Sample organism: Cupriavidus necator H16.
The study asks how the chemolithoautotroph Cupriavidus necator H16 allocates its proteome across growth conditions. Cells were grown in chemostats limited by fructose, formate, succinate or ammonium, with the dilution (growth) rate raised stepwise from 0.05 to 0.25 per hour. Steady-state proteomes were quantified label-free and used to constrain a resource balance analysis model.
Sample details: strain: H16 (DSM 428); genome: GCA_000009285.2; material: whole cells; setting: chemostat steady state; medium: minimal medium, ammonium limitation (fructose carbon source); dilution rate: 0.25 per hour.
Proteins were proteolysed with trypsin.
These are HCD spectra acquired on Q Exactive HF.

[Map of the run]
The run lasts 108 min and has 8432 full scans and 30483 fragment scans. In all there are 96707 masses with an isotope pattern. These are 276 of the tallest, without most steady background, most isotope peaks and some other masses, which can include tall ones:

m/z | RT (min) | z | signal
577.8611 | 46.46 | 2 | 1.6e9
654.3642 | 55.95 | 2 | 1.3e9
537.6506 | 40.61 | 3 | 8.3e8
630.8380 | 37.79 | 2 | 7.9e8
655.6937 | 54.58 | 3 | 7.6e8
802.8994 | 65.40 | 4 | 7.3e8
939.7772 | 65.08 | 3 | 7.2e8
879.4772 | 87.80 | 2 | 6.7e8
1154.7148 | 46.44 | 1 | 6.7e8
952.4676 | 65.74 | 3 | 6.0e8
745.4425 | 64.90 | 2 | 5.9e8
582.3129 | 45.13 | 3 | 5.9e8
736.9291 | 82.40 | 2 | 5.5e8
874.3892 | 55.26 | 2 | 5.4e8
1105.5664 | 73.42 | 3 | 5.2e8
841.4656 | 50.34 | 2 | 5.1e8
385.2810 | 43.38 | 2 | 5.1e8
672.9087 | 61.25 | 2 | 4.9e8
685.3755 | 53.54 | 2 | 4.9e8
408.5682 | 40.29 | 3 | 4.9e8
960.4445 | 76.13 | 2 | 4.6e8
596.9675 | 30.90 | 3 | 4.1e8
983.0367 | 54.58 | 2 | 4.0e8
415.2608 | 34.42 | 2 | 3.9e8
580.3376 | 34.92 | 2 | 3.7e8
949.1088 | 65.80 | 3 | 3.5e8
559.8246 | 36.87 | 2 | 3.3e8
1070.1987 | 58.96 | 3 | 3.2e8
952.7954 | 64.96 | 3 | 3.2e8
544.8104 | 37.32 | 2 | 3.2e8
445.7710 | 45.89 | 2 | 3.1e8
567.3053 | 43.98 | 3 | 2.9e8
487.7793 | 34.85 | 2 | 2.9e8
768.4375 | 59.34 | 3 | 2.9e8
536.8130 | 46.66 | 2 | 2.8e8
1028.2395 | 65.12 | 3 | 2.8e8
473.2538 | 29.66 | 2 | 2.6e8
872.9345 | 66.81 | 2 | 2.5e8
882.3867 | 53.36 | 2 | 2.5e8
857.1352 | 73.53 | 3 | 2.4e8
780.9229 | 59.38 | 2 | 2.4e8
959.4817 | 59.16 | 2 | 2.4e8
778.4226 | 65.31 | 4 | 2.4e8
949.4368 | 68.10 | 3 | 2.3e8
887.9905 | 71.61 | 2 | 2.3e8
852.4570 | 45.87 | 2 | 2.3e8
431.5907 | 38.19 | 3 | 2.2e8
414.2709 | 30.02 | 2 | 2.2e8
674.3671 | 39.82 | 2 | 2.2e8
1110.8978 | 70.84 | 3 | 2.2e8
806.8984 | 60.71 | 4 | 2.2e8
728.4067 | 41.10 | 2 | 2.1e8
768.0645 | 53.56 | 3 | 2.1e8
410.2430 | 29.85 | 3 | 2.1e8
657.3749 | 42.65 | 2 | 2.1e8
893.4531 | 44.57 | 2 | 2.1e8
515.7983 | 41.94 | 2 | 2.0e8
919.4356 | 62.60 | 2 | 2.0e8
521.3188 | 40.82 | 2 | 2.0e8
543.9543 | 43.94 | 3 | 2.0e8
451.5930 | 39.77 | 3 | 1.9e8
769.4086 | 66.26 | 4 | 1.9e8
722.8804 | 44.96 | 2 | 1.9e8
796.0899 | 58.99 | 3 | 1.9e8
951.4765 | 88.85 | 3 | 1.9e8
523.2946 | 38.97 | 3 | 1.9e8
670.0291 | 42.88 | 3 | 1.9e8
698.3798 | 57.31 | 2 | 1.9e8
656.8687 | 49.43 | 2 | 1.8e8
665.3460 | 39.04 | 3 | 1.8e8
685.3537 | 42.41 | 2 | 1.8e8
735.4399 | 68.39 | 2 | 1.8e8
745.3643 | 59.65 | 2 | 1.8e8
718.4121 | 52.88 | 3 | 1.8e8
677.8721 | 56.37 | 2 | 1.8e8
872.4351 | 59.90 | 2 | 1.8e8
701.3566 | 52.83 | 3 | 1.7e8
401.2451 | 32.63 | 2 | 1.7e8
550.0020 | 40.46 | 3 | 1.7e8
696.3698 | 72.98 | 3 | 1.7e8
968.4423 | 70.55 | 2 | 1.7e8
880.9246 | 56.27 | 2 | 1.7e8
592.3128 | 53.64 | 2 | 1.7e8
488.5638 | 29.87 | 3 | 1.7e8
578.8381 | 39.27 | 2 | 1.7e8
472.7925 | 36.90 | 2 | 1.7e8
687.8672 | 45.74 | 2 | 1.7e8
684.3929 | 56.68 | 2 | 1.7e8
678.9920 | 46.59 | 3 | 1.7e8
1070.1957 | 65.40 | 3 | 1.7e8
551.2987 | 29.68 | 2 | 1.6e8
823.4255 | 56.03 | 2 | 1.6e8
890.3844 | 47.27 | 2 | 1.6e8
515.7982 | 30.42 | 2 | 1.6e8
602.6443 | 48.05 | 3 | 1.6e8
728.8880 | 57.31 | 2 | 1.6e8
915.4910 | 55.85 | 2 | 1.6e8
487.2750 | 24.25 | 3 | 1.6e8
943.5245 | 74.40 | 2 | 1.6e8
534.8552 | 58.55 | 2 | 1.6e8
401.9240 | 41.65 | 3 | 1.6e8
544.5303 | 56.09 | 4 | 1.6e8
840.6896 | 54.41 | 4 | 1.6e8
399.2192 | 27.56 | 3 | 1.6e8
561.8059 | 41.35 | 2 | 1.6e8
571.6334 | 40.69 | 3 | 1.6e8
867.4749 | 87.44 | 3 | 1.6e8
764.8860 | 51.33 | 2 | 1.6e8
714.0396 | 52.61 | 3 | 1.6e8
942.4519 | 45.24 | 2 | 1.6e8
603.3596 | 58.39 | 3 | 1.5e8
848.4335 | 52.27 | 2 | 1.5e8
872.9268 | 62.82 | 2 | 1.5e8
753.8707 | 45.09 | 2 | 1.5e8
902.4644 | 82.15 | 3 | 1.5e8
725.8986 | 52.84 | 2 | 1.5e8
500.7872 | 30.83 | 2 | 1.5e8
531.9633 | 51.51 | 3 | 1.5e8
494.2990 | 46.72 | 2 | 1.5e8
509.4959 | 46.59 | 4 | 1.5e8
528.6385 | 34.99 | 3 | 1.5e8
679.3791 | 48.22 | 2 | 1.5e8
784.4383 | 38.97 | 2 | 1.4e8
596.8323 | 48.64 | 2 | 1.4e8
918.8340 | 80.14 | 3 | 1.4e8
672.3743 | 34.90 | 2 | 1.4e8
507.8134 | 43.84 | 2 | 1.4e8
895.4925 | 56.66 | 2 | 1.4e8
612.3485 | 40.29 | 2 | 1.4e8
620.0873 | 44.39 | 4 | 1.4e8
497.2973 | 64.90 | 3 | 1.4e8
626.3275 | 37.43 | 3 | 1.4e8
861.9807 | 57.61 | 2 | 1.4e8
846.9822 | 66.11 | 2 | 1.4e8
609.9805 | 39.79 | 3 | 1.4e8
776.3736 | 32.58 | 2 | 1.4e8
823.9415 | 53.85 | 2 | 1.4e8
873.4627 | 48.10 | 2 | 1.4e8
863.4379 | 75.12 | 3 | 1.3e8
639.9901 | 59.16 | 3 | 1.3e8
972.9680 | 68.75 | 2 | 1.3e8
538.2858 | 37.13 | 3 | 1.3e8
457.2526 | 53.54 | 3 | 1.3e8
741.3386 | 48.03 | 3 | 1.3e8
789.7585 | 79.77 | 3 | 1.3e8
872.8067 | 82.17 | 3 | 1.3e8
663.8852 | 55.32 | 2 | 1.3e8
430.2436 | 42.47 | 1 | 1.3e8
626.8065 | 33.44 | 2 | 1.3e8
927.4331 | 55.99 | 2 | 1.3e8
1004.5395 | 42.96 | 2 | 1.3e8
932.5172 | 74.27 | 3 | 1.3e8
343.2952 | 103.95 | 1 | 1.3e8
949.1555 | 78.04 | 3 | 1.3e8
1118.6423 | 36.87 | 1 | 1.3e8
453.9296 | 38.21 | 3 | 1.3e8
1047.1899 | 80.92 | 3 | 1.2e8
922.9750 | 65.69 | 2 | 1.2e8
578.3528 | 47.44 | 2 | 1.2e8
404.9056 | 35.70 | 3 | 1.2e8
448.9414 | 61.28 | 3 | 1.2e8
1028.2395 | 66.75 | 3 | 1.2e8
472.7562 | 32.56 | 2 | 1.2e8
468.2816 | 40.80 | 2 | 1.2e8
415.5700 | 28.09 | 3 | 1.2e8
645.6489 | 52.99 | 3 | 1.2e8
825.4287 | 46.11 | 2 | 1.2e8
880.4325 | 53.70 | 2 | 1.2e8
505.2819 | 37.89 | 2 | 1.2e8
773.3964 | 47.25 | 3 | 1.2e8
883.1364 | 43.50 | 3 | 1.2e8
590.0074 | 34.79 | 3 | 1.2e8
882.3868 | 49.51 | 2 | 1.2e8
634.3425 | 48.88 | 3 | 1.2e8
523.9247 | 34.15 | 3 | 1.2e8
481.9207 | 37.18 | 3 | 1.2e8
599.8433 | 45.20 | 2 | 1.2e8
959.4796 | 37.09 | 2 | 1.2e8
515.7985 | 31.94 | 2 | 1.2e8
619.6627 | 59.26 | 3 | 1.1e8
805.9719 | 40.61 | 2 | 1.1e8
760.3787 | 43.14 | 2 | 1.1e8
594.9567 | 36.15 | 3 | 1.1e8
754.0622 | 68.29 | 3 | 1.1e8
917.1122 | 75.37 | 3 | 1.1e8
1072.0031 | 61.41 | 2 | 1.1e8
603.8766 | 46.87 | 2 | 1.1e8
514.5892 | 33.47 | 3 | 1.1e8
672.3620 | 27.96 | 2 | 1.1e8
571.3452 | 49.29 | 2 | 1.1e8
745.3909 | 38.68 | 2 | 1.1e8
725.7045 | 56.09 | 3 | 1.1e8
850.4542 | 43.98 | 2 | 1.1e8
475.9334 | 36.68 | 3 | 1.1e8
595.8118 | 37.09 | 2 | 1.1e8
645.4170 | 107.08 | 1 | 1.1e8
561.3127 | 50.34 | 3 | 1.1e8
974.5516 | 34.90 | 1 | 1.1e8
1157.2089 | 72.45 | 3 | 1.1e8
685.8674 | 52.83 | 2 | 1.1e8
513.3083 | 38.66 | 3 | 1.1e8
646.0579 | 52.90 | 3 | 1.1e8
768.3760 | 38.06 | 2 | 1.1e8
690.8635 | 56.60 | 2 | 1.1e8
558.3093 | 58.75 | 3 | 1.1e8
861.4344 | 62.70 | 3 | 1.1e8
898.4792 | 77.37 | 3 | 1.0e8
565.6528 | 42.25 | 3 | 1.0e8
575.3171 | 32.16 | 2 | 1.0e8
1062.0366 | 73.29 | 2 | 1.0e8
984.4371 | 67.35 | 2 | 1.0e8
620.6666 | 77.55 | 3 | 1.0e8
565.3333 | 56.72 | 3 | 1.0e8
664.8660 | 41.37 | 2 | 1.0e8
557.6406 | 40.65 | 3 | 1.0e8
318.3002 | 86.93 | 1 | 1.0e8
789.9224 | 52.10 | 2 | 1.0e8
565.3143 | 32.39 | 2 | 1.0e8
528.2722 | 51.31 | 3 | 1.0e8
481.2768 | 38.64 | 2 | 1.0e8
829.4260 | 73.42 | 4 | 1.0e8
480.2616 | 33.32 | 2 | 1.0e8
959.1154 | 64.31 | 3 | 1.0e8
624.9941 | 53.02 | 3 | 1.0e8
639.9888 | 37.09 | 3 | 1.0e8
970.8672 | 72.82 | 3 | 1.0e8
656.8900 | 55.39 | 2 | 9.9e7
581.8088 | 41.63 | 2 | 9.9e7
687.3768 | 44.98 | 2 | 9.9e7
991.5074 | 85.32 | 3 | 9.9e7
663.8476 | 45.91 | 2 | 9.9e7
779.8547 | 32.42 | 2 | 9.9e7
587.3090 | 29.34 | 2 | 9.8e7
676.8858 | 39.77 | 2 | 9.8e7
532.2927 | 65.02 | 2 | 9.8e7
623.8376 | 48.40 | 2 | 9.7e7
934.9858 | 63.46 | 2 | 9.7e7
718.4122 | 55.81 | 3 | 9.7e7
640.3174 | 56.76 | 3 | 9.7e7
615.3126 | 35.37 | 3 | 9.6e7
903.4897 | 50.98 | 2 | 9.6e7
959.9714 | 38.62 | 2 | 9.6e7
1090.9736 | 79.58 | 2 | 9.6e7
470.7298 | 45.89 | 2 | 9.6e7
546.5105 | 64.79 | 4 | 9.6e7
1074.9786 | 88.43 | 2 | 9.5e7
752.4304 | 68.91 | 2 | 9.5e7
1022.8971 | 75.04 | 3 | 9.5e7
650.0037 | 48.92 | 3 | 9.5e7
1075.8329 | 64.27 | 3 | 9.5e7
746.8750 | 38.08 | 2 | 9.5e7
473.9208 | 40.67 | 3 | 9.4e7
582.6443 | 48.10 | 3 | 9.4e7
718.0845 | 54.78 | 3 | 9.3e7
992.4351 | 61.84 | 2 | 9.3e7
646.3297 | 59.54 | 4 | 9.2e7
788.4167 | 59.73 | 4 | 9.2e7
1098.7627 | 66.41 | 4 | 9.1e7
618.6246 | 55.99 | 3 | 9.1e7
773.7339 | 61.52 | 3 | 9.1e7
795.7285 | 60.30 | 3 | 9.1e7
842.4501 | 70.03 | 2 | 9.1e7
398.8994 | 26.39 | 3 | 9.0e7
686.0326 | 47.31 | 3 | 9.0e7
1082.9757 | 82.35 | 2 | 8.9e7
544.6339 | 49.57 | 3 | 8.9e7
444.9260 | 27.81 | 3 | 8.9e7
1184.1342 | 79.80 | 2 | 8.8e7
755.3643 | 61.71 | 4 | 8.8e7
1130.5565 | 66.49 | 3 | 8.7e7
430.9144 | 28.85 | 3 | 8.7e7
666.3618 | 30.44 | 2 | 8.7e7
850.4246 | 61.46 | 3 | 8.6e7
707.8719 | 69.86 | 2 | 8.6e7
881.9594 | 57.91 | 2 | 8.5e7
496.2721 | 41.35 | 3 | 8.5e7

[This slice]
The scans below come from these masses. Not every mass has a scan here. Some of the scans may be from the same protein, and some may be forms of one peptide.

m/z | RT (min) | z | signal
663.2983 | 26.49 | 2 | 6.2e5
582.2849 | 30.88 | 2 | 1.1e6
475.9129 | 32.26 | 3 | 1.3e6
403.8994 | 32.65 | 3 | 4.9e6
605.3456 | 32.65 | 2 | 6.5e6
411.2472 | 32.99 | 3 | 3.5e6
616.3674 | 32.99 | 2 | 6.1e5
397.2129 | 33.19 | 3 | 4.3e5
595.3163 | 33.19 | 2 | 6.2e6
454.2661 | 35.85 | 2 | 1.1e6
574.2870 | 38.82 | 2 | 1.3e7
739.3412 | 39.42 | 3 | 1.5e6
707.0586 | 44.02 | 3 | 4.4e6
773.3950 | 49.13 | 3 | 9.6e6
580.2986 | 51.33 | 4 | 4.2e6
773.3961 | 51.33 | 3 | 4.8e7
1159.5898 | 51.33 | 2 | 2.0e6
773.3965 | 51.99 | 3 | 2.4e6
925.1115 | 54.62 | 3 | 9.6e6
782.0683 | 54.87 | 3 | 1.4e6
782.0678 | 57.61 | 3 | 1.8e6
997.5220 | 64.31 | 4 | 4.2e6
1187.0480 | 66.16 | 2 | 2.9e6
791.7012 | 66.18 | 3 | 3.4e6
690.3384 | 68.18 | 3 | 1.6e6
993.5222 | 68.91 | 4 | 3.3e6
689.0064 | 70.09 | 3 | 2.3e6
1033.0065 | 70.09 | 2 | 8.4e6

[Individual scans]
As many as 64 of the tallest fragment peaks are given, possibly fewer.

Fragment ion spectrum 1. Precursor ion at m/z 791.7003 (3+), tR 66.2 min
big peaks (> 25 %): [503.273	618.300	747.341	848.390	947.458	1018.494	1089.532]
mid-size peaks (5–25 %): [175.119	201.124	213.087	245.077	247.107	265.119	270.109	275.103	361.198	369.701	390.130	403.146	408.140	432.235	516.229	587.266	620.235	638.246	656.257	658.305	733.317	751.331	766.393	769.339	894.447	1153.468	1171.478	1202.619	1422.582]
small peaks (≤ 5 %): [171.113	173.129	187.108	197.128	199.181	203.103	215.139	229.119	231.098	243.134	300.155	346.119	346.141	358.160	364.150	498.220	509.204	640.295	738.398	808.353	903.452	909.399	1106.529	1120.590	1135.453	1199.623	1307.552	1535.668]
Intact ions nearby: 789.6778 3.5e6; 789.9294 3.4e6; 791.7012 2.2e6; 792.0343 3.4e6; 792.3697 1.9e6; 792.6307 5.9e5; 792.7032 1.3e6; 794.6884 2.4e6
Shortlist:
#1 EYDFTIGTDELAAVTEDAAWR - near certain
From: Uncharacterized protein (H16_A2791, Q0K801)
Peak identities: 848.39 y7, 1018.49 y9, 947.46 y8, 747.34 y6, 503.27 y4, 618.30 y5, 1089.53 y10, 1171.48 b10, 638.25 b5-H2O, 175.12 y1, 361.20 y2, 265.12 a2, 390.13 b3-H2O, 751.33 b6-H2O, 213.09 int. TE-H2O, 432.24 y3, 245.08 int. DE, 408.14 b3, 769.34 b6, 201.12 int. VT, 1153.47 b10-H2O, 275.10 b2-H2O, 403.15 int. GTDE, 656.26 b5, 1202.62 y11, 203.10 int. TE-CO, 197.13 int. TI-H2O, 231.10 int. TE, 171.11 int. IG, 346.14 int. DFT-H2O, 358.16 int. DEL, 173.13 int. VT-CO, 215.14 int. TI, 808.35 b7-H2O, 909.40 b8-H2O, 243.13 int. EL, 364.15 int. DFT

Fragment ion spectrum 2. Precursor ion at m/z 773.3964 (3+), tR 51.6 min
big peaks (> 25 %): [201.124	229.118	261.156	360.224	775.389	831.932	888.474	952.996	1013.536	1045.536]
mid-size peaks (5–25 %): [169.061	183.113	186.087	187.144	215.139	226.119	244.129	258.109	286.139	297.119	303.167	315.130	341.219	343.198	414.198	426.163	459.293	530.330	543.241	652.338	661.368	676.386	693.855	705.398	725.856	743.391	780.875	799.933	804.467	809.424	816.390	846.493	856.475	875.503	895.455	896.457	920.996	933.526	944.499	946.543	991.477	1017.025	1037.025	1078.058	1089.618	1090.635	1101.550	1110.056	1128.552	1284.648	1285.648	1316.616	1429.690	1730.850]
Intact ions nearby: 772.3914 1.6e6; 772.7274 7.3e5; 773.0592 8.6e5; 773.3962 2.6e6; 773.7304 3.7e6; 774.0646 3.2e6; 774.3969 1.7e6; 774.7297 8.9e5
Shortlist:
#1 VEGQELLVM[+15.9949]REEDIMAVVNK - near certain
From: Co-chaperonin GroES (groES, Q0KDR8)
Peak identities: 201.12 a2, 1045.54 y18^2, 229.12 b2, 261.16 y2, 1013.54 y18-CH4SO^2, 831.93 y14^2, 953.00 y16^2, 775.39 y13^2, 888.47 y15^2, 360.22 y3, 1110.06 y19^2, 315.13 int. EGQ, 725.86 y12^2, 186.09 int. GQ, 921.00 y16-CH4SO^2, 530.33 y5, 459.29 y4, 661.37 y6, 286.14 b3, 856.48 y15-CH4SO^2, 1285.65 y11-H2O, 297.12 int. EGQ-H2O, 799.93 y14-CH4SO^2, 244.13 y2-NH3, 414.20 b4, 1078.06 y19-CH4SO^2, 652.34 y11^2, 1037.03 y18-NH3^2, 1017.03 y17^2, 1101.55 y19-NH3^2, 743.39 y13-CH4SO^2, 258.11 int. QE, 543.24 b5, 343.20 y3-NH3, 693.86 y12-CH4SO^2, 1429.69 b12
Probable co-eluting peptide: LDEVREALSDVGVSGITVTEVK/3 at m/z 772.75, with 676.39 y6, 846.49 y8, 933.53 y9, 1089.62 y11, 1128.55 b10, 1284.65 b12

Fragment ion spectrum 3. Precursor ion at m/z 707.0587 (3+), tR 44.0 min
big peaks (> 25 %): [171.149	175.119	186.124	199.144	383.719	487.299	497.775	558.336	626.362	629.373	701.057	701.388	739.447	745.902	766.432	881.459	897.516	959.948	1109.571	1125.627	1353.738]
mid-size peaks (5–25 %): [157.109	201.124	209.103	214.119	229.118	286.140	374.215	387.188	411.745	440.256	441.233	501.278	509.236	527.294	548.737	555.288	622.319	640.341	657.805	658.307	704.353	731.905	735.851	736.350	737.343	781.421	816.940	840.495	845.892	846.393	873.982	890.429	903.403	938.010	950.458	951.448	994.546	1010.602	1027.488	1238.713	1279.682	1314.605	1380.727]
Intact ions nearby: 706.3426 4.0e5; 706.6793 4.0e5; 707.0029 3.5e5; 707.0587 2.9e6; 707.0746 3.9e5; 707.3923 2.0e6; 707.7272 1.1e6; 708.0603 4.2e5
Shortlist:
#1 RQELVLTGLDLDHAALQAR - near certain
From: GTP-binding protein (H16_A0193, Q0KF76)
Peak identities: 629.37 y6, 558.34 y5, 1353.74 b12, 701.39 precursor-NH3^3, 383.72 y7^2, 1125.63 b10, 766.43 y7, 881.46 y8, 701.06 precursor-H2O^3, 626.36 b5, 739.45 b6, 897.52 b8, 745.90 b13^2, 1109.57 y10, 175.12 y1, 497.78 y9^2, 487.30 y4, 781.42 b14^2, 840.50 b7, 816.94 b15^2, 555.29 y10^2, 994.55 y9, 374.22 y3, 527.29 b4, 286.14 int. GLD, 1010.60 b9, 387.19 int. TGLD, 441.23 y8^2, 440.26 b8-H2O^2, 1238.71 b11, 1279.68 y12, 640.34 y12^2, 229.12 int. LD, 209.10 int. HA, 201.12 int. LD-CO, 411.75 b7-H2O^2, 1380.73 y13, 157.11 y1-H2O

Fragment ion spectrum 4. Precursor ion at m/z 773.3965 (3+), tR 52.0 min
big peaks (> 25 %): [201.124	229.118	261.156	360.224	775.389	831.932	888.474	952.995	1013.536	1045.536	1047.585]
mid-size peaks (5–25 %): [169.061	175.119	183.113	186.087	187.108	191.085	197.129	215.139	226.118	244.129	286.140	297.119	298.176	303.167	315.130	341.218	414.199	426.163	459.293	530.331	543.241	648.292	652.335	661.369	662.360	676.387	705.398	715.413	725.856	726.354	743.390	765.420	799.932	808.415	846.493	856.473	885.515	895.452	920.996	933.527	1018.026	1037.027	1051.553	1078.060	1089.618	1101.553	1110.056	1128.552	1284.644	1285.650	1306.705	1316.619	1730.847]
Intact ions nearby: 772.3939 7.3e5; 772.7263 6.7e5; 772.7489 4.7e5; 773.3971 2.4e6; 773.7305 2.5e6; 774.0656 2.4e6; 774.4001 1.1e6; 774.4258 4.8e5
Same precursor as scan 2 and at about the same time. Shared peaks include scan 2's y11^2, y12^2, y13^2, y14^2, y15^2, y16^2, y18^2 and y19^2.
Shortlist:
#1 VEGQELLVM[+15.9949]REEDIMAVVNK - near certain
From: Co-chaperonin GroES (groES, Q0KDR8)
Peak identities: 201.12 a2, 229.12 b2, 1045.54 y18^2, 1013.54 y18-CH4SO^2, 261.16 y2, 831.93 y14^2, 888.47 y15^2, 360.22 y3, 775.39 y13^2, 953.00 y16^2, 1110.06 y19^2, 315.13 int. EGQ, 921.00 y16-CH4SO^2, 1285.65 y11-H2O, 743.39 y13-CH4SO^2, 726.35 y12^2 13C, 186.09 int. GQ, 725.86 y12^2, 661.37 y6, 297.12 int. EGQ-H2O, 799.93 y14-CH4SO^2, 244.13 y2-NH3, 530.33 y5, 1037.03 y18-NH3^2, 1078.06 y19-CH4SO^2, 856.47 y15-CH4SO^2, 414.20 b4, 459.29 y4, 1101.55 y19-NH3^2, 286.14 b3, 652.34 y11^2, 543.24 b5

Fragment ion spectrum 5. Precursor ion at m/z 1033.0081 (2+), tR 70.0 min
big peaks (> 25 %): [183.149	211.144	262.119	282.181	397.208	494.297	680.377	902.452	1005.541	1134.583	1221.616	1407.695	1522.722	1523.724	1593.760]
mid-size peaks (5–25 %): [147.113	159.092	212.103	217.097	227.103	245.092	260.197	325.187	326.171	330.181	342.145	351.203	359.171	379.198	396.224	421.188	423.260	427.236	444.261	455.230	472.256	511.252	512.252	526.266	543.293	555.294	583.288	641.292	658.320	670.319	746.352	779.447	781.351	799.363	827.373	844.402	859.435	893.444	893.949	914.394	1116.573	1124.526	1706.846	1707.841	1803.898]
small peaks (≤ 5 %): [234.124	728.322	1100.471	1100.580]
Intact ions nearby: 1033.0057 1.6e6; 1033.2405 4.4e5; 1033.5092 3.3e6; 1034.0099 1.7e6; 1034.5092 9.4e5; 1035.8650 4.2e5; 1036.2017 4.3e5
Shortlist:
#1 FNPLADWSEPEVWAYLK - near certain
From: Adenosine 5'-phosphosulfate reductase (cysH, Q0K7E8)
Peak identities: 1005.54 y8, 397.21 int. PLAD, 1221.62 y10, 262.12 b2, 1593.76 y13, 183.15 int. PL-CO, 1523.72 y12 13C, 1522.72 y12, 1407.70 y11, 211.14 int. PL, 680.38 y5, 282.18 int. PLA, 902.45 y15^2, 1134.58 y9, 494.30 y4, 359.17 b3, 583.29 int. PLADW, 423.26 y3, 526.27 b5-NH3, 444.26 a4, 260.20 y2, 472.26 b4, 159.09 Imm-W, 455.23 b4-NH3, 326.17 int. PEV, 325.19 int. NPL, 147.11 y1, 746.35 int. PEVWAY, 1803.90 y15, 779.45 y6, 543.29 b5, 245.09 b2-NH3, 396.22 int. NPLA, 844.40 b7, 893.95 y15-H2O^2 13C, 658.32 b6, 1707.84 y14 13C, 512.25 int. PEVW, 827.37 b7-NH3, 670.32 int. PLADWS, 641.29 b6-NH3, 212.10 int. NP, 1706.85 y14, 421.19 int. WAY, 893.44 y15-H2O^2, 342.15 b3-NH3, 1116.57 y9-H2O, 227.10 int. EP, 234.12 a2

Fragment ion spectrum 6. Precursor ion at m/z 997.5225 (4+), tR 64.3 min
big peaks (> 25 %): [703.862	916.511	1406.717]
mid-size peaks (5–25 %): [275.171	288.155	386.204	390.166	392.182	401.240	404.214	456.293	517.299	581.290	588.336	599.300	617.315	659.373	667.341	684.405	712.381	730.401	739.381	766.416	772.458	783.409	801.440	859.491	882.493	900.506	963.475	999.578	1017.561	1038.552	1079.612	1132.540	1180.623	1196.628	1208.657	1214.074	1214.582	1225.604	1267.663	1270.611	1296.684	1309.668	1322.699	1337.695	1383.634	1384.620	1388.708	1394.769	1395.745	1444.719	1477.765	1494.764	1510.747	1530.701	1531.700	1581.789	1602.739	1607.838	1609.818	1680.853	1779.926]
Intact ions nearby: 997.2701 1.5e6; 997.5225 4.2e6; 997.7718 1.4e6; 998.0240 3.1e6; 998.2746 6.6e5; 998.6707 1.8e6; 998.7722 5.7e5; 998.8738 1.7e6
Shortlist:
#1 STVLSEIAVVDAGAASAM[+15.9949]RPPALWVAPEYTGSIAALEQK isolated at M+1 - near certain
From: Adenosine 5'-phosphosulfate reductase (cysH, Q0K7E8)
Peak identities: 1406.72 y13, 703.86 y13^2, 916.51 y9, 1477.77 y14, 1017.56 y10, 1180.62 y11, 659.37 y6, 288.16 b3, 588.34 y5, 599.30 b6-H2O, 900.51 b9, 739.38 y14^2, 1196.63 b24-H2O^2, 801.44 b8, 275.17 y2, 404.21 y3, 401.24 b4, 617.32 b6, 390.17 int. PEY, 882.49 b9-H2O, 517.30 y4, 730.40 b7, 1309.67 y12, 859.49 y8, 772.46 y7, 766.42 y21^3, 386.20 y3-H2O, 999.58 b10, 1388.71 y13-H2O

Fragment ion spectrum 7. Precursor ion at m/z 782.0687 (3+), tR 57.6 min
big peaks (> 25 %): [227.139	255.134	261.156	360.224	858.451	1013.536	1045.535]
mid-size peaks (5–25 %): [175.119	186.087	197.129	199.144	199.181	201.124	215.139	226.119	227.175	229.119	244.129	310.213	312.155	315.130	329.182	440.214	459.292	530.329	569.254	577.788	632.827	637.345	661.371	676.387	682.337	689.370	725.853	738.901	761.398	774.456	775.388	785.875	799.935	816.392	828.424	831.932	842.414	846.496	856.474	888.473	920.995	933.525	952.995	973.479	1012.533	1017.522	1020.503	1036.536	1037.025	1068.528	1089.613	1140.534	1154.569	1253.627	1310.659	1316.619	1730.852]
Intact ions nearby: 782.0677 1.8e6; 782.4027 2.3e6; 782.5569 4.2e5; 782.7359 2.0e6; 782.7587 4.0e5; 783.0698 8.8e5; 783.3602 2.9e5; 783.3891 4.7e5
Against scan 4, the neutral mass is about 26.02 Da heavier. Shared peaks include that scan's y5, y6, y12^2, y13^2, y14^2, y15^2, y16^2 and y18^2. Moved by the same mass: scan 4's b2 to 255.13, b3 to 312.16, b4 to 440.21, b5 to 569.25.
Shortlist:
#1 [+26.0157]-VEGQELLVM[+15.9949]REEDIMAVVNK - very likely
From: Co-chaperonin GroES (groES, Q0KDR8)
Peak identities: 227.14 a2, 255.13 b2, 1045.54 y18^2, 1013.54 y18-CH4SO^2, 261.16 y2, 360.22 y3, 569.25 b5, 953.00 y16^2, 785.88 b13^2, 831.93 y14^2, 440.21 b4, 888.47 y15^2, 312.16 b3, 199.18 int. LL-CO, 682.34 b6, 775.39 y13^2, 1037.03 y18-NH3^2, 921.00 y16-CH4SO^2, 530.33 y5, 459.29 y4, 856.47 y15-CH4SO^2, 774.46 y7, 244.13 y2-NH3, 725.85 y12^2, 799.94 y14-CH4SO^2, 201.12 int. DI-CO, 199.14 int. VV, 842.41 b14^2, 227.18 int. LL, 229.12 int. DI, 1036.54 y18-H2O^2, 661.37 y6, 186.09 int. GQ, 315.13 int. EGQ

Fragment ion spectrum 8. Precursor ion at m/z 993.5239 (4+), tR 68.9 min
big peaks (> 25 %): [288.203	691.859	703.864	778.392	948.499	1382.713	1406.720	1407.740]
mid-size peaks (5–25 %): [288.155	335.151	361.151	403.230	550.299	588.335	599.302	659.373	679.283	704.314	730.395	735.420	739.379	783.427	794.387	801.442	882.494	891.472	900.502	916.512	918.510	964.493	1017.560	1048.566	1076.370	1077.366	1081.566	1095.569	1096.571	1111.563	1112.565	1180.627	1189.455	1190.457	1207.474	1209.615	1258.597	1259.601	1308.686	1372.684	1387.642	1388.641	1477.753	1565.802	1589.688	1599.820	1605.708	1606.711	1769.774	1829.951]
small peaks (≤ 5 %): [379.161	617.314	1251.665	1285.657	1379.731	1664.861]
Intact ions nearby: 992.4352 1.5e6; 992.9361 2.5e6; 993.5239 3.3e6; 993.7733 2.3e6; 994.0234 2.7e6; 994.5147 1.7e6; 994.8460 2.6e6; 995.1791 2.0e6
Shortlist:
#1 STVLSEIAVVDAGAASAMRPPALWVAPEYTGSIAALEQK isolated at M+1 - very likely
From: Adenosine 5'-phosphosulfate reductase (cysH, Q0K7E8)
Peak identities: 1406.72 y13, 703.86 y13^2, 1180.63 y11, 1477.75 y14, 1017.56 y10, 916.51 y9, 659.37 y6, 730.40 b7, 900.50 b9, 739.38 y14^2, 1599.82 b32^2, 288.16 b3, 588.34 y5, 599.30 b6-H2O, 1829.95 b19, 882.49 b9-H2O, 801.44 b8, 783.43 b8-H2O, 617.31 b6

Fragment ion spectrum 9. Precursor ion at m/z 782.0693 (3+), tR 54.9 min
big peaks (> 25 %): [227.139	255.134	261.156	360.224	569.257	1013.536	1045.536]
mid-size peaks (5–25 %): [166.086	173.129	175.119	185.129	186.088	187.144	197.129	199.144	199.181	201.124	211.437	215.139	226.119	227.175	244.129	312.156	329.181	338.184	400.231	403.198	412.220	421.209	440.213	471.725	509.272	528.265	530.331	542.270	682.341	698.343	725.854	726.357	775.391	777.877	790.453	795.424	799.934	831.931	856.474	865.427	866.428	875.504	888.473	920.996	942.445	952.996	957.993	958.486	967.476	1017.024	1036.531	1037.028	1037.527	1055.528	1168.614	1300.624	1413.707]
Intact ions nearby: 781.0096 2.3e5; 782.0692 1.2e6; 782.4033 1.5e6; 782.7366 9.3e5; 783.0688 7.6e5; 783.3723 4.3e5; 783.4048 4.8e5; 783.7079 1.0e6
Same precursor as scan 7, but 3 min earlier. A modification may sit on another residue here, which would move the fragments between the two sites. Shared peaks include that scan's y3, y5, y12^2, y13^2, y14^2, y15^2, y16^2 and y18^2.
Shortlist:
#1 [+26.0157]-VEGQELLVMREEDIM[+15.9949]AVVNK - very likely
From: Co-chaperonin GroES (groES, Q0KDR8)
Peak identities: 227.14 a2, 255.13 b2, 1045.54 y18^2, 261.16 y2, 1013.54 y18-CH4SO^2, 360.22 y3, 569.26 b5, 888.47 y15^2, 953.00 y16^2, 831.93 y14^2, 775.39 y13^2, 1037.53 y18-NH3^2 13C, 440.21 b4, 312.16 b3, 682.34 b6, 777.88 b13^2, 921.00 y16-CH4SO^2, 726.36 y12^2 13C, 1037.03 y18-NH3^2, 856.47 y15-CH4SO^2, 244.13 y2-NH3, 199.14 int. VV, 199.18 int. LL-CO, 799.93 y14-CH4SO^2, 725.85 y12^2, 795.42 b7, 790.45 y7, 1036.53 y18-H2O^2, 186.09 int. GQ, 530.33 y5, 412.22 a4, 227.18 int. LL, 1017.02 y17^2

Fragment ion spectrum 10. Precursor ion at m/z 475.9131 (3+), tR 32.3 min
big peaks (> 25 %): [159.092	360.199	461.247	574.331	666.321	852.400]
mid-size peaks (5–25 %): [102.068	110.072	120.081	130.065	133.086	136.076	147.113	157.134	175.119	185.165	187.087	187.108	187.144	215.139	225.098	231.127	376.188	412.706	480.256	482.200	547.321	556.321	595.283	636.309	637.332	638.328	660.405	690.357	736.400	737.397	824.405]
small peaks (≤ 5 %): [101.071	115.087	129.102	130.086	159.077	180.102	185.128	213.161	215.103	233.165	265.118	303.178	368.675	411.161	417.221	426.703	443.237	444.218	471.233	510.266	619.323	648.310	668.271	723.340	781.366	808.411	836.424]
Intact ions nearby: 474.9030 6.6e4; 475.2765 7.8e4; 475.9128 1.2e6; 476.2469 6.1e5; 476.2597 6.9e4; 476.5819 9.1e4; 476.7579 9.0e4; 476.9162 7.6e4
Shortlist:
#1 ALSHADAWLTGQR - near certain
From: Adenosine 5'-phosphosulfate reductase (cysH, Q0K7E8)
Peak identities: 461.25 y4, 159.09 Imm-W, 360.20 y3, 666.32 b7, 574.33 y5, 852.40 b8, 175.12 y1, 187.14 int. LT-CO, 157.13 a2, 595.28 b6, 110.07 Imm-H, 556.32 y5-H2O, 215.14 int. LT, 638.33 a7, 824.41 a8, 231.13 y4^2, 225.10 int. SH, 480.26 b5, 444.22 y4-NH3, 185.13 b2, 648.31 b7-H2O, 411.16 int. SHAD, 101.07 Imm-Q, 443.24 y4-H2O, 303.18 y2, 426.70 b8^2, 159.08 int. TG

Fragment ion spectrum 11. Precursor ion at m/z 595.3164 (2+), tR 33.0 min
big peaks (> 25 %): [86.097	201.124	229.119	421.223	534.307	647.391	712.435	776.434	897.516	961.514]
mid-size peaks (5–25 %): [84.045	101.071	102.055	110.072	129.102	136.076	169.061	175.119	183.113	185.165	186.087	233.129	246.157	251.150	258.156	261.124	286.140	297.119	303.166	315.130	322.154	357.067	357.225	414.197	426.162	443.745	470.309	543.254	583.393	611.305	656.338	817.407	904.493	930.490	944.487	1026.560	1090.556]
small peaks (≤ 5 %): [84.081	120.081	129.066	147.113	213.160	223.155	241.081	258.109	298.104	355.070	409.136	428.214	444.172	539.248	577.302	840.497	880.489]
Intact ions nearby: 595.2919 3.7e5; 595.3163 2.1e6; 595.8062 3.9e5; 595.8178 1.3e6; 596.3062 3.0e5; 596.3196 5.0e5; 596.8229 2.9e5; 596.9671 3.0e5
Relative to scan 2, the neutral mass is about 1128.55 Da lighter. The peaks in common include scan 2's b2, b3 and b4.
Shortlist:
#1 VEGQELLVM[+15.9949]R - near certain
From: Co-chaperonin GroES (groES, Q0KDR8)
Peak identities: 201.12 a2, 229.12 b2, 961.51 y8, 897.52 y8-CH4SO, 776.43 y6, 534.31 y4, 421.22 y3, 647.39 y5, 86.10 Imm-L/I, 712.44 y6-CH4SO, 583.39 y5-CH4SO, 186.09 int. GQ, 322.15 y2, 470.31 y4-CH4SO, 315.13 int. EGQ, 102.06 Imm-E, 297.12 int. EGQ-H2O, 175.12 y1, 357.23 y3-CH4SO, 1090.56 y9, 185.17 int. LV-CO, 286.14 b3, 1026.56 y9-CH4SO, 101.07 Imm-Q, 84.05 Imm-E-H2O, 904.49 y7, 414.20 b4, 443.75 y7-H2O^2, 258.16 y2-CH4SO, 944.49 y8-NH3, 213.16 int. LV, 840.50 y7-CH4SO, 258.11 int. QE, 444.17 int. EGQE, 428.21 int. GQEL

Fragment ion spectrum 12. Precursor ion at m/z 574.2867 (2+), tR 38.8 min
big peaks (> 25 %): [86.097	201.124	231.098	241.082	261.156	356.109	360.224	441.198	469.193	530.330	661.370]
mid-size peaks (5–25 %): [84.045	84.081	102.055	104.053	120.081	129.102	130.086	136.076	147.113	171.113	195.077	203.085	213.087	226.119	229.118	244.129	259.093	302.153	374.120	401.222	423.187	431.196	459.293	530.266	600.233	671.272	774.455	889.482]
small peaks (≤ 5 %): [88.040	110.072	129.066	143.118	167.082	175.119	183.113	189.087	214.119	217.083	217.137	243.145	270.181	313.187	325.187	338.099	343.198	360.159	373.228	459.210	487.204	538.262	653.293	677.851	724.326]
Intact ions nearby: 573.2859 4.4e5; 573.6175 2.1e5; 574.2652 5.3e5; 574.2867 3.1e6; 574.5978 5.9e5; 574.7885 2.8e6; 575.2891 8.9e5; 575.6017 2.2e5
Against scan 2, this peptide measures about 1170.61 Da lighter. Shared peaks include scan 2's y2, y3, y4, y5 and y6.
Shortlist:
#1 EEDIMAVVNK - near certain
From: Co-chaperonin GroES (groES, Q0KDR8)
Peak identities: 86.10 Imm-L/I, 661.37 y6, 530.33 y5, 261.16 y2, 360.22 y3, 356.11 b3-H2O, 241.08 b2-H2O, 231.10 a2, 201.12 int. DI-CO, 469.19 b4-H2O, 459.29 y4, 889.48 y8, 129.10 y1-H2O, 147.11 y1, 302.15 int. MAV, 102.06 a1, 84.05 Imm-E-H2O, 374.12 b3, 259.09 b2, 774.46 y7, 600.23 b5-H2O, 431.20 int. DIMA, 244.13 y2-NH3, 203.09 int. MA, 84.08 Imm-K-NH3, 171.11 int. AV, 671.27 b6-H2O, 229.12 int. DI, 104.05 Imm-M, 130.09 y1-NH3, 401.22 int. MAVV, 88.04 Imm-D, 343.20 y3-NH3, 270.18 int. AVV, 360.16 int. DIM, 243.15 y2-H2O, 214.12 int. VN, 459.21 a4, 143.12 int. AV-CO, 313.19 int. VVN, 487.20 b4

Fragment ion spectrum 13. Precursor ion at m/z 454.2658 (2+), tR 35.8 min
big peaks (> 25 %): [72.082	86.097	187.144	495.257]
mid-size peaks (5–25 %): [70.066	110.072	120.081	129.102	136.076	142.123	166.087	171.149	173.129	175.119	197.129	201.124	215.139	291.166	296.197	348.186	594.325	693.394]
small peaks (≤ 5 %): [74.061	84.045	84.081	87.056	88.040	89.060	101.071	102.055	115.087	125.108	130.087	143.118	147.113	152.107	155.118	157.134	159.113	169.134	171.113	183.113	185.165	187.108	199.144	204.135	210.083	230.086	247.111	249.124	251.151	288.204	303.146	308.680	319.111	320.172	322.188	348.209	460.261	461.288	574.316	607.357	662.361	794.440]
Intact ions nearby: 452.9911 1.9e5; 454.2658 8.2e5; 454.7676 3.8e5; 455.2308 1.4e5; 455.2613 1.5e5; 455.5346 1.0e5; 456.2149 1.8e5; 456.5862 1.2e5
Shortlist:
#1 LTVVFGSGK - near certain
From: Uncharacterized protein (H16_A2791, Q0K801)
Peak identities: 86.10 Imm-L/I, 72.08 Imm-V, 495.26 y5, 187.14 a2, 594.33 y6, 120.08 Imm-F, 215.14 b2, 166.09 y4-NH3^2, 693.39 y7, 197.13 b2-H2O, 296.20 b3-H2O, 348.19 y4, 129.10 y1-H2O, 173.13 int. TV-CO, 171.15 int. VV-CO, 291.17 y3, 201.12 int. TV, 84.08 Imm-K-NH3, 204.14 y2, 794.44 y8, 147.11 y1, 74.06 Imm-T, 199.14 int. VV, 130.09 y1-NH3, 183.11 int. TV-H2O, 187.11 y2-NH3

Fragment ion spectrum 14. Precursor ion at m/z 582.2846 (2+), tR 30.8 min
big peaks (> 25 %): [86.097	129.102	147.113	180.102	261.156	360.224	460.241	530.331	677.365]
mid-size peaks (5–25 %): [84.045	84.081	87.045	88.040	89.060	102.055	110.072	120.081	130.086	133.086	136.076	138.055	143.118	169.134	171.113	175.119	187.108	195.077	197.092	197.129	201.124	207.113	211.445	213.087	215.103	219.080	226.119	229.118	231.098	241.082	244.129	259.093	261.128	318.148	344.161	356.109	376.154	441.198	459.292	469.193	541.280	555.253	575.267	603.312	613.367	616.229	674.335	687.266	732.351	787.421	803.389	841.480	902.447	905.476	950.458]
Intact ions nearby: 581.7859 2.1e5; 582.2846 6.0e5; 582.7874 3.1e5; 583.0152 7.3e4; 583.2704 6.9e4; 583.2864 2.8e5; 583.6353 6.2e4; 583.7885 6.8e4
Against scan 12, the neutral mass is about 16.00 Da heavier. The peaks in common include scan 12's b2, y1, y2, y3, y4 and y5. Shifted by that mass: that scan's y6 to 677.37, y8 to 905.48.
Shortlist:
#1 EEDIM[+15.9949]AVVNK - near certain
From: Co-chaperonin GroES (groES, Q0KDR8)
Peak identities: 86.10 Imm-L/I, 261.16 y2, 677.37 y6, 129.10 y1-H2O, 360.22 y3, 530.33 y5, 147.11 y1, 356.11 b3-H2O, 231.10 a2, 241.08 b2-H2O, 616.23 b5-H2O, 201.12 int. DI-CO, 376.15 int. DIM[+15.9949], 469.19 b4-H2O, 84.08 Imm-K-NH3, 84.05 Imm-E-H2O, 102.06 a1, 613.37 y6-CH4SO, 459.29 y4, 261.13 int. IM[+15.9949], 171.11 int. AV, 130.09 y1-NH3, 219.08 int. M[+15.9949]A, 318.15 int. M[+15.9949]AV, 905.48 y8, 259.09 b2, 143.12 int. AV-CO, 687.27 b6-H2O, 244.13 y2-NH3, 841.48 y8-CH4SO, 229.12 int. DI, 88.04 Imm-D

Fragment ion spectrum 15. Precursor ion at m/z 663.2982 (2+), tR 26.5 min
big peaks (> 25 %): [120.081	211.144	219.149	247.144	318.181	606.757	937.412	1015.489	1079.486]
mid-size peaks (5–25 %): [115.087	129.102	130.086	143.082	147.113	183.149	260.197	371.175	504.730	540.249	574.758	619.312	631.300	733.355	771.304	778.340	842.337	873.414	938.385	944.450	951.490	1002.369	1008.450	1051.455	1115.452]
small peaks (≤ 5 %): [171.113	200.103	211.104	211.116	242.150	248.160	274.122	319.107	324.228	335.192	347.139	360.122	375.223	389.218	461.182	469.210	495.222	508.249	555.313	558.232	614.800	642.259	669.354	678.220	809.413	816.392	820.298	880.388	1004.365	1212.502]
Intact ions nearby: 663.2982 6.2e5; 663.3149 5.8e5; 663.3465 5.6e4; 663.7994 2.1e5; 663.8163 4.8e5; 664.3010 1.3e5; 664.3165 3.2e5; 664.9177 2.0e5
Shortlist:
#1 LPLC[+57.0215]AEM[+15.9949]C[+57.0215]STK - near certain
From: 4Fe-4S dicluster domain-containing protein (fdhB1, Q0K7K9)
Peak identities: 606.76 y10^2, 211.14 b2, 183.15 a2, 1002.37 y8, 147.11 y1, 574.76 y10-CH4SO^2, 631.30 precursor-CH4SO^2, 1115.45 y9, 842.34 y7, 129.10 y1-H2O, 1051.46 y9-CH4SO, 771.30 y6, 371.18 int. PLC[+57.0215], 130.09 y1-NH3, 778.34 y7-CH4SO, 642.26 y5, 324.23 b3, 558.23 y9^2, 1212.50 y10, 495.22 y4, 248.16 y2, 335.19 y3
Probable co-eluting peptide: FVAAGM[+15.9949]NPM[+15.9949]DLK/2 at m/z 663.32, with 247.14 b2, 260.20 y2, 318.18 b3, 375.22 y3, 389.22 b4, 619.31 y5, 733.36 y6, 880.39 y7, 937.41 y8, 1008.45 y9, 1079.49 y10

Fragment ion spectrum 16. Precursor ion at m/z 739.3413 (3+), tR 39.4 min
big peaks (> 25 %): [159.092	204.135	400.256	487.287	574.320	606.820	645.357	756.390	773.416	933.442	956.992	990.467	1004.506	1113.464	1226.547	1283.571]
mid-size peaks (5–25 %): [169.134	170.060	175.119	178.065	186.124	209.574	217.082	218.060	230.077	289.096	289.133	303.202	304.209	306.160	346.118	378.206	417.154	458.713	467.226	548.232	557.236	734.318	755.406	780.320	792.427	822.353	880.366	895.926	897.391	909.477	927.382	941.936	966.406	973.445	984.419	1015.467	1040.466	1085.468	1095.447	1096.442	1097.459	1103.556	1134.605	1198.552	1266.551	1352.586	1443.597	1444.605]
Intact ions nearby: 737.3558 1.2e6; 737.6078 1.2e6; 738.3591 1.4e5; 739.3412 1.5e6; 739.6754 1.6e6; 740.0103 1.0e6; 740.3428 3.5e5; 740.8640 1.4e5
Shortlist:
#1 WFDREYSELGC[+57.0215]QASSPVGK - near certain
From: Uncharacterized protein (H16_A2791, Q0K801)
Peak identities: 1113.46 b8, 645.36 y7, 400.26 y4, 990.47 y10, 574.32 y6, 204.14 y2, 1283.57 b10, 1226.55 b9, 159.09 Imm-W, 773.42 y8, 756.39 y8-NH3, 487.29 y5, 933.44 y9, 897.39 b6, 218.06 int. GC[+57.0215], 984.42 b7, 557.24 b8^2, 1085.47 a8, 289.10 int. C[+57.0215]Q, 1096.44 b8-NH3, 1198.55 a9, 306.16 a2, 1444.61 b11 13C, 378.21 y8-H2O^2, 1103.56 y11, 346.12 int. GC[+57.0215]Q, 966.41 b7-H2O, 1443.60 b11, 548.23 b8-H2O^2, 467.23 y9^2, 941.94 y17^2, 186.12 y2-H2O, 458.71 y9-NH3^2, 417.15 int. GC[+57.0215]QA, 1266.55 b10-NH3, 303.20 y3, 1095.45 b8-H2O, 217.08 int. SE, 1015.47 y18^2, 755.41 y8-H2O, 973.45 y10-NH3, 880.37 b6-NH3

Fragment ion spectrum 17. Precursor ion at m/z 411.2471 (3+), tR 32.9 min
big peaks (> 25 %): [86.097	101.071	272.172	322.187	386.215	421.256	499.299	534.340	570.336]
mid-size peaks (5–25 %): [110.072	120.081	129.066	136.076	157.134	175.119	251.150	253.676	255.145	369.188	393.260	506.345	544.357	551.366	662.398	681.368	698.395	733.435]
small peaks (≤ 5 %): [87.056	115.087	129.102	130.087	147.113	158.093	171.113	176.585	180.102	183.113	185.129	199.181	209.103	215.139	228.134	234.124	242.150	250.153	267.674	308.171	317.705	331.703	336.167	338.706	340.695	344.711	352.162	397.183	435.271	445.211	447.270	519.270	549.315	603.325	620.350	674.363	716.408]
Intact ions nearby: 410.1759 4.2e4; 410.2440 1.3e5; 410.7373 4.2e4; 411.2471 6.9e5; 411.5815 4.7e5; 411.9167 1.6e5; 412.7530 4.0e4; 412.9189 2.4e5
Shortlist:
#1 LHAVLQALNPR - near certain
From: GTP-binding protein (H16_A0193, Q0KF76)
Peak identities: 86.10 Imm-L/I, 570.34 y5, 386.22 y3, 421.26 b4, 499.30 y4, 272.17 y2, 322.19 b3, 534.34 b5, 101.07 Imm-Q, 251.15 b2, 175.12 y1, 255.15 y2-NH3, 681.37 y6-NH3, 662.40 b6, 733.44 b7, 369.19 y3-NH3, 110.07 Imm-H, 393.26 a4, 698.40 y6, 157.13 int. AL-CO, 506.35 a5, 228.13 int. LN, 716.41 b7-NH3, 331.70 b6^2, 87.06 Imm-N, 308.17 int. HAV, 209.10 int. HA, 185.13 int. AL, 242.15 int. LQ, 267.67 b5^2, 158.09 y1-NH3, 171.11 int. AV, 250.15 y4^2

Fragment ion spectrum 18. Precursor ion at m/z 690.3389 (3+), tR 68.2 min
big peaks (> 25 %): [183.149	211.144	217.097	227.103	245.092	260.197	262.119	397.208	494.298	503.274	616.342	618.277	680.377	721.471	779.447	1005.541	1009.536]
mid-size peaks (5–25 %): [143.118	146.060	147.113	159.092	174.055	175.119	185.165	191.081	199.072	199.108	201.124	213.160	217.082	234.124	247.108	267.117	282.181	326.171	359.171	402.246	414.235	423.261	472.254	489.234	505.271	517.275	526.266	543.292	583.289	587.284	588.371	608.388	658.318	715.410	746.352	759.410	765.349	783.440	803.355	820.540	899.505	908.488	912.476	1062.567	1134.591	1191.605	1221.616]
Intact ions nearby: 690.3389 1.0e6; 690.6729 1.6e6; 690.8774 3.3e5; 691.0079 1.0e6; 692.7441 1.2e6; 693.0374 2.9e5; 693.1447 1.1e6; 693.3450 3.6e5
Against scan 5, this peptide measures about 3.99 Da heavier. Recurring here: scan 5's y2, y3, y4, y5, y6, y8, y9 and y10.
Shortlist:
#1 FNPLADW[+3.9949]SEPEVWAYLK - very likely
From: Adenosine 5'-phosphosulfate reductase (cysH, Q0K7E8)
Peak identities: 1005.54 y8, 262.12 b2, 503.27 y8^2, 397.21 int. PLAD, 227.10 int. EP, 680.38 y5, 779.45 y6, 183.15 int. PL-CO, 245.09 b2-NH3, 211.14 int. PL, 260.20 y2, 494.30 y4, 147.11 y1, 326.17 int. PEV, 199.11 int. EP-CO, 159.09 Imm-W, 282.18 int. PLA, 908.49 y7, 423.26 y3, 587.28 int. PLADW[+3.9949], 746.35 int. PEVWAY, 543.29 b5, 583.29 int. PEVWA, 526.27 b5-NH3, 658.32 b6, 1221.62 y10, 234.12 a2, 199.07 int. SE-H2O, 472.25 b4, 359.17 b3, 1134.59 y9, 217.08 int. SE

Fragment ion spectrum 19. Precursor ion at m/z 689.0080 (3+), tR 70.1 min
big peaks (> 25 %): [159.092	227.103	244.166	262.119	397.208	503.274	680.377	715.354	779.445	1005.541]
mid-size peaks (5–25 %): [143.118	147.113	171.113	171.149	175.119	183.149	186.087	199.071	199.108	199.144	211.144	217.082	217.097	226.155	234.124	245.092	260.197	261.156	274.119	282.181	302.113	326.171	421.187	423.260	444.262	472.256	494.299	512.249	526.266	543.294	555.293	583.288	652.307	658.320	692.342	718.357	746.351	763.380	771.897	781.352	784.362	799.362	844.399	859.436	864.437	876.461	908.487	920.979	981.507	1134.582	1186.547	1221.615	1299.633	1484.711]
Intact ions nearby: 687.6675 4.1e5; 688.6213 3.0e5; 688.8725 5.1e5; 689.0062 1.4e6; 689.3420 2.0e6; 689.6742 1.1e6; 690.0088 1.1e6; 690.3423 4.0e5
The same neutral mass as scan 5, at another charge and at about the same time. The peaks in common include scan 5's y2, y3, y4, y5, y6, y8, y9 and y10.
Shortlist:
#1 FNPLADWSEPEVWAYLK - near certain
From: Adenosine 5'-phosphosulfate reductase (cysH, Q0K7E8)
Peak identities: 1005.54 y8, 503.27 y8^2, 397.21 int. PLAD, 680.38 y5, 779.45 y6, 159.09 Imm-W, 262.12 b2, 227.10 int. EP, 908.49 y7, 183.15 int. PL-CO, 583.29 int. PLADW, 494.30 y4, 326.17 int. PEV, 147.11 y1, 211.14 int. PL, 199.11 int. EP-CO, 423.26 y3, 282.18 int. PLA, 746.35 int. PEVWAY, 260.20 y2, 245.09 b2-NH3, 199.07 int. SE-H2O, 526.27 b5-NH3, 658.32 b6, 543.29 b5, 1221.62 y10, 421.19 int. WAY, 844.40 b7, 472.26 b4, 217.08 int. SE, 1134.58 y9, 512.25 int. PEVW, 234.12 a2, 274.12 int. WS, 444.26 a4, 302.11 int. DW

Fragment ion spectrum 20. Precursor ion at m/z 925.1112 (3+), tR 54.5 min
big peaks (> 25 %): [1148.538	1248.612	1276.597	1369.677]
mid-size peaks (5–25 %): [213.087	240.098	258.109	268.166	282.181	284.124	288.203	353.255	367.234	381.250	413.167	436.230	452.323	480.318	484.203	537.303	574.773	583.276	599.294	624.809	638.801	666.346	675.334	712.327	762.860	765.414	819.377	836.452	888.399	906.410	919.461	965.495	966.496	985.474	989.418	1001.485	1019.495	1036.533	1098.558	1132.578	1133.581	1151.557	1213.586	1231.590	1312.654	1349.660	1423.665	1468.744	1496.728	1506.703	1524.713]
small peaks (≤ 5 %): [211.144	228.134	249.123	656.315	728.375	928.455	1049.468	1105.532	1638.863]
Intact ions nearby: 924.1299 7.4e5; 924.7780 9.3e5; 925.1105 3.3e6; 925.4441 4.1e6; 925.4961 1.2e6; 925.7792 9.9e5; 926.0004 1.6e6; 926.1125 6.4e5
Shortlist:
#1 VQAHYGYSIEQFTPDAEAVENYLK isolated at M+1 - near certain
From: Adenosine 5'-phosphosulfate reductase (cysH, Q0K7E8)
Peak identities: 1248.61 y11, 1148.54 b10, 1276.60 b11, 624.81 y11^2, 1349.66 y12, 966.50 y8 13C, 1019.50 b9, 906.41 b8, 836.45 y7, 1001.49 b9-H2O, 1036.53 y9, 819.38 b7, 666.35 y5, 888.40 b8-H2O, 1151.56 y10, 1496.73 y13, 1524.71 b13, 965.50 y8, 765.41 y6, 240.10 int. EQ-H2O, 213.09 int. PD, 258.11 int. EQ, 638.80 b11^2, 284.12 int. PDA, 599.29 b5, 1423.67 b12, 537.30 y4, 1506.70 b13-H2O, 413.17 int. PDAE, 574.77 b10^2, 675.33 y12^2, 583.28 int. PDAEAV, 1231.59 y11-NH3, 484.20 int. PDAEA, 762.86 b13^2, 436.23 b4, 656.32 b6, 249.12 int. FT, 228.13 b2

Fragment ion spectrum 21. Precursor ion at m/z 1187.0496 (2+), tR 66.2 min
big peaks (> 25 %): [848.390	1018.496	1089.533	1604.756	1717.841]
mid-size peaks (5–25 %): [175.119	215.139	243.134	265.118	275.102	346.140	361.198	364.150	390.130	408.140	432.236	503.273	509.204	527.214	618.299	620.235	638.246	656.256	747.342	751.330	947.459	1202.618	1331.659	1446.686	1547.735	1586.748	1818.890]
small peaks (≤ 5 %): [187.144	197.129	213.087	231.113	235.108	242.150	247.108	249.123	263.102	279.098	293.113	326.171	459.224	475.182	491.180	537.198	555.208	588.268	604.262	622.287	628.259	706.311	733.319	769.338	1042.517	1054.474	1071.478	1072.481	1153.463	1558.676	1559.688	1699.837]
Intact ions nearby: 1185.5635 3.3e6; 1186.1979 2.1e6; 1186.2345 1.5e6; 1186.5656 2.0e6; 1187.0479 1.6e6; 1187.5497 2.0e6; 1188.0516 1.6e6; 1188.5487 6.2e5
The same neutral mass as scan 1, in a different charge state and at about the same time. Shared peaks include scan 1's y4, y5, y6, y7, y8, y9, y10 and y11.
Shortlist:
#1 EYDFTIGTDELAAVTEDAAWR - near certain
From: Uncharacterized protein (H16_A2791, Q0K801)
Peak identities: 1604.76 y15, 848.39 y7, 1089.53 y10, 1018.50 y9, 1717.84 y16, 947.46 y8, 638.25 b5-H2O, 503.27 y4, 1446.69 y13, 1202.62 y11, 1547.74 y14, 390.13 b3-H2O, 1818.89 y17, 1331.66 y12, 408.14 b3, 346.14 int. DFT-H2O, 243.13 int. EL, 751.33 b6-H2O, 618.30 y5, 1586.75 y15-H2O, 747.34 y6, 656.26 b5, 175.12 y1, 275.10 b2-H2O, 361.20 y2, 432.24 y3, 527.21 a4, 215.14 int. TI, 265.12 a2, 364.15 int. DFT, 231.11 int. FT-H2O, 197.13 int. TI-H2O, 537.20 b4-H2O, 242.15 int. AAV, 769.34 b6, 249.12 int. FT, 1699.84 y16-H2O, 555.21 b4, 293.11 b2, 235.11 int. DF-CO, 263.10 int. DF, 628.26 a5, 279.10 int. YD, 187.14 int. TI-CO, 1153.46 b10-H2O

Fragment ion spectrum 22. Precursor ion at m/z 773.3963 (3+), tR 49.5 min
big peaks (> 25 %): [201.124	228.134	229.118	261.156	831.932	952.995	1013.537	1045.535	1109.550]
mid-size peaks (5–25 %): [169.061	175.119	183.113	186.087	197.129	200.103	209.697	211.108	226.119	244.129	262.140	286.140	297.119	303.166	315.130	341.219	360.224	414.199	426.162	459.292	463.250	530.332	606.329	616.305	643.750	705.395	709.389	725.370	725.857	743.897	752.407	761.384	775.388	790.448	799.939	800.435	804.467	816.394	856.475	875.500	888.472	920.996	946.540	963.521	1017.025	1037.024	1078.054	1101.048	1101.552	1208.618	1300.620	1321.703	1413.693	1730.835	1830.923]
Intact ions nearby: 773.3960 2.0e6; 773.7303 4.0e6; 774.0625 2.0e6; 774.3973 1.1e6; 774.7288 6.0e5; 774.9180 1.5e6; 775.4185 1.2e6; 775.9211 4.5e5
The same precursor as scan 2, but 2 min earlier. A modification may sit on another residue here, which would move the fragments between the two sites. Recurring here: scan 2's y5, y12^2, y13^2, y14^2, y15^2, y16^2, y17^2 and y18^2.
Shortlist:
#1 VEGQELLVMREEDIM[+15.9949]AVVNK - very likely
From: Co-chaperonin GroES (groES, Q0KDR8)
Peak identities: 201.12 a2, 1045.54 y18^2, 229.12 b2, 1013.54 y18-CH4SO^2, 261.16 y2, 953.00 y16^2, 831.93 y14^2, 360.22 y3, 775.39 y13^2, 888.47 y15^2, 725.86 y12^2, 186.09 int. GQ, 921.00 y16-CH4SO^2, 315.13 int. EGQ, 1037.02 y18-NH3^2, 286.14 b3, 790.45 y7, 1101.55 y19-NH3^2, 297.12 int. EGQ-H2O, 244.13 y2-NH3, 856.48 y15-CH4SO^2, 530.33 y5, 211.11 b2-H2O, 459.29 y4, 414.20 b4, 1017.03 y17^2, 1413.69 b12, 1101.05 y19-H2O^2

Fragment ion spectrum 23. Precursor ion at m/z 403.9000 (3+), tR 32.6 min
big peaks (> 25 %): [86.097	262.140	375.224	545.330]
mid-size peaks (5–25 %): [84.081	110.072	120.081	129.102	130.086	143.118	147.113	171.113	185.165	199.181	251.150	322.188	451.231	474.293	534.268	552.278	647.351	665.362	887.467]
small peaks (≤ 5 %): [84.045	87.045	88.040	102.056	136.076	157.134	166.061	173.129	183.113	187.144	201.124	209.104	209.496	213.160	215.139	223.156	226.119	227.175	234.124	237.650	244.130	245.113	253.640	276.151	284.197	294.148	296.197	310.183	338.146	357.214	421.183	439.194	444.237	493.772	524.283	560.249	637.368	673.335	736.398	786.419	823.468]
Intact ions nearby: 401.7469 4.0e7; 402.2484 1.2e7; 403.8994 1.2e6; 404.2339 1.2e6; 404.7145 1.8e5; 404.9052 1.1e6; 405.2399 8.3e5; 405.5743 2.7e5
Shortlist:
#1 LHAETLAVLDK - near certain
From: Adenosine 5'-phosphosulfate reductase (cysH, Q0K7E8)
Peak identities: 86.10 Imm-L/I, 375.22 y3, 262.14 y2, 545.33 y5, 147.11 y1, 552.28 b5, 251.15 b2, 474.29 y4, 534.27 b5-H2O, 143.12 int. AV-CO, 129.10 y1-H2O, 171.11 int. AV, 185.17 int. VL-CO, 130.09 y1-NH3, 665.36 b6, 84.08 Imm-K-NH3, 110.07 Imm-H, 322.19 b3, 451.23 b4, 647.35 b6-H2O, 213.16 int. VL, 736.40 b7, 226.12 b4^2, 244.13 y2-H2O, 524.28 a5, 209.10 int. HA, 187.14 int. TL-CO, 237.65 y4^2, 215.14 int. TL, 84.05 Imm-E-H2O, 284.20 int. LAV, 439.19 int. HAET, 88.04 Imm-D, 338.15 int. HAE, 357.21 y3-H2O, 637.37 a6, 223.16 a2, 102.06 Imm-E, 245.11 y2-NH3

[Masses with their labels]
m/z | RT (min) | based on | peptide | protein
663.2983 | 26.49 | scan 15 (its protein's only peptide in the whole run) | LPLC[+57.0215]AEM[+15.9949]C[+57.0215]STK | fdhB1 (rests on one peptide)
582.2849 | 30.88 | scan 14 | EEDIM[+15.9949]AVVNK | groES
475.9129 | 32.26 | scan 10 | ALSHADAWLTGQR | cysH
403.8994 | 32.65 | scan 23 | LHAETLAVLDK | cysH
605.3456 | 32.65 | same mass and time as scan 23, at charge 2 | LHAETLAVLDK | cysH
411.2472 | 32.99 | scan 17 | LHAVLQALNPR | GTP-binding protein (Q0KF76)
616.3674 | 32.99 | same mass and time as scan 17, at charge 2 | LHAVLQALNPR | GTP-binding protein (Q0KF76)
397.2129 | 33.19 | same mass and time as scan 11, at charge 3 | VEGQELLVM[+15.9949]R | groES
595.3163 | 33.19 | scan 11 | VEGQELLVM[+15.9949]R | groES
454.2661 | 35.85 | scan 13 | LTVVFGSGK | Uncharacterized protein (Q0K801)
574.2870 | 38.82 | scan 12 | EEDIMAVVNK | groES
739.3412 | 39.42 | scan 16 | WFDREYSELGC[+57.0215]QASSPVGK | Uncharacterized protein (Q0K801)
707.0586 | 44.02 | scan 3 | RQELVLTGLDLDHAALQAR | GTP-binding protein (Q0KF76)
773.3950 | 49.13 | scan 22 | VEGQELLVMREEDIM[+15.9949]AVVNK | groES
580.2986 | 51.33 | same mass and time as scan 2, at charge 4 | VEGQELLVM[+15.9949]REEDIMAVVNK | groES
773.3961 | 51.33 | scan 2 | VEGQELLVM[+15.9949]REEDIMAVVNK | groES
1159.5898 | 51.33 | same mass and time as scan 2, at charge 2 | VEGQELLVM[+15.9949]REEDIMAVVNK | groES
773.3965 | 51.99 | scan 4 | VEGQELLVM[+15.9949]REEDIMAVVNK | groES
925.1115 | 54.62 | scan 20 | VQAHYGYSIEQFTPDAEAVENYLK isolated at M+1 | cysH
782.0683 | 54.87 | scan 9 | [+26.0157]-VEGQELLVMREEDIM[+15.9949]AVVNK | groES
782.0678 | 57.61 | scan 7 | [+26.0157]-VEGQELLVM[+15.9949]REEDIMAVVNK | groES
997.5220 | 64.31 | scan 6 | STVLSEIAVVDAGAASAM[+15.9949]RPPALWVAPEYTGSIAALEQK isolated at M+1 | cysH
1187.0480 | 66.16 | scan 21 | EYDFTIGTDELAAVTEDAAWR | Uncharacterized protein (Q0K801)
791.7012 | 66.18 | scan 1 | EYDFTIGTDELAAVTEDAAWR | Uncharacterized protein (Q0K801)
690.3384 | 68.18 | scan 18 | FNPLADW[+3.9949]SEPEVWAYLK | cysH
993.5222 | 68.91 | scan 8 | STVLSEIAVVDAGAASAMRPPALWVAPEYTGSIAALEQK isolated at M+1 | cysH
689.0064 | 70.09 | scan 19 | FNPLADWSEPEVWAYLK | cysH
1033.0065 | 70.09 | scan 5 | FNPLADWSEPEVWAYLK | cysH

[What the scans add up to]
- Scans 1, 13, 16 and 21: 3 peptides of Uncharacterized protein (H16_A2791, Q0K801). These scans cover residues 5-53 of its 106 residues.
- Scans 2, 4, 7, 9, 11, 12, 14 and 22: 3 peptides of Co-chaperonin GroES (groES, Q0KDR8). These scans cover residues 77-96 of its 96 residues.
- Scans 3 and 17: 2 peptides of GTP-binding protein (H16_A0193, Q0KF76). These scans cover residues 181-191 and 341-359 of its 422 residues.
- Scans 5, 6, 8, 10, 18, 19, 20 and 23: 5 peptides of Adenosine 5'-phosphosulfate reductase (cysH, Q0K7E8). These scans cover residues 2-40, 96-130, 159-171 and 195-211 of its 267 residues.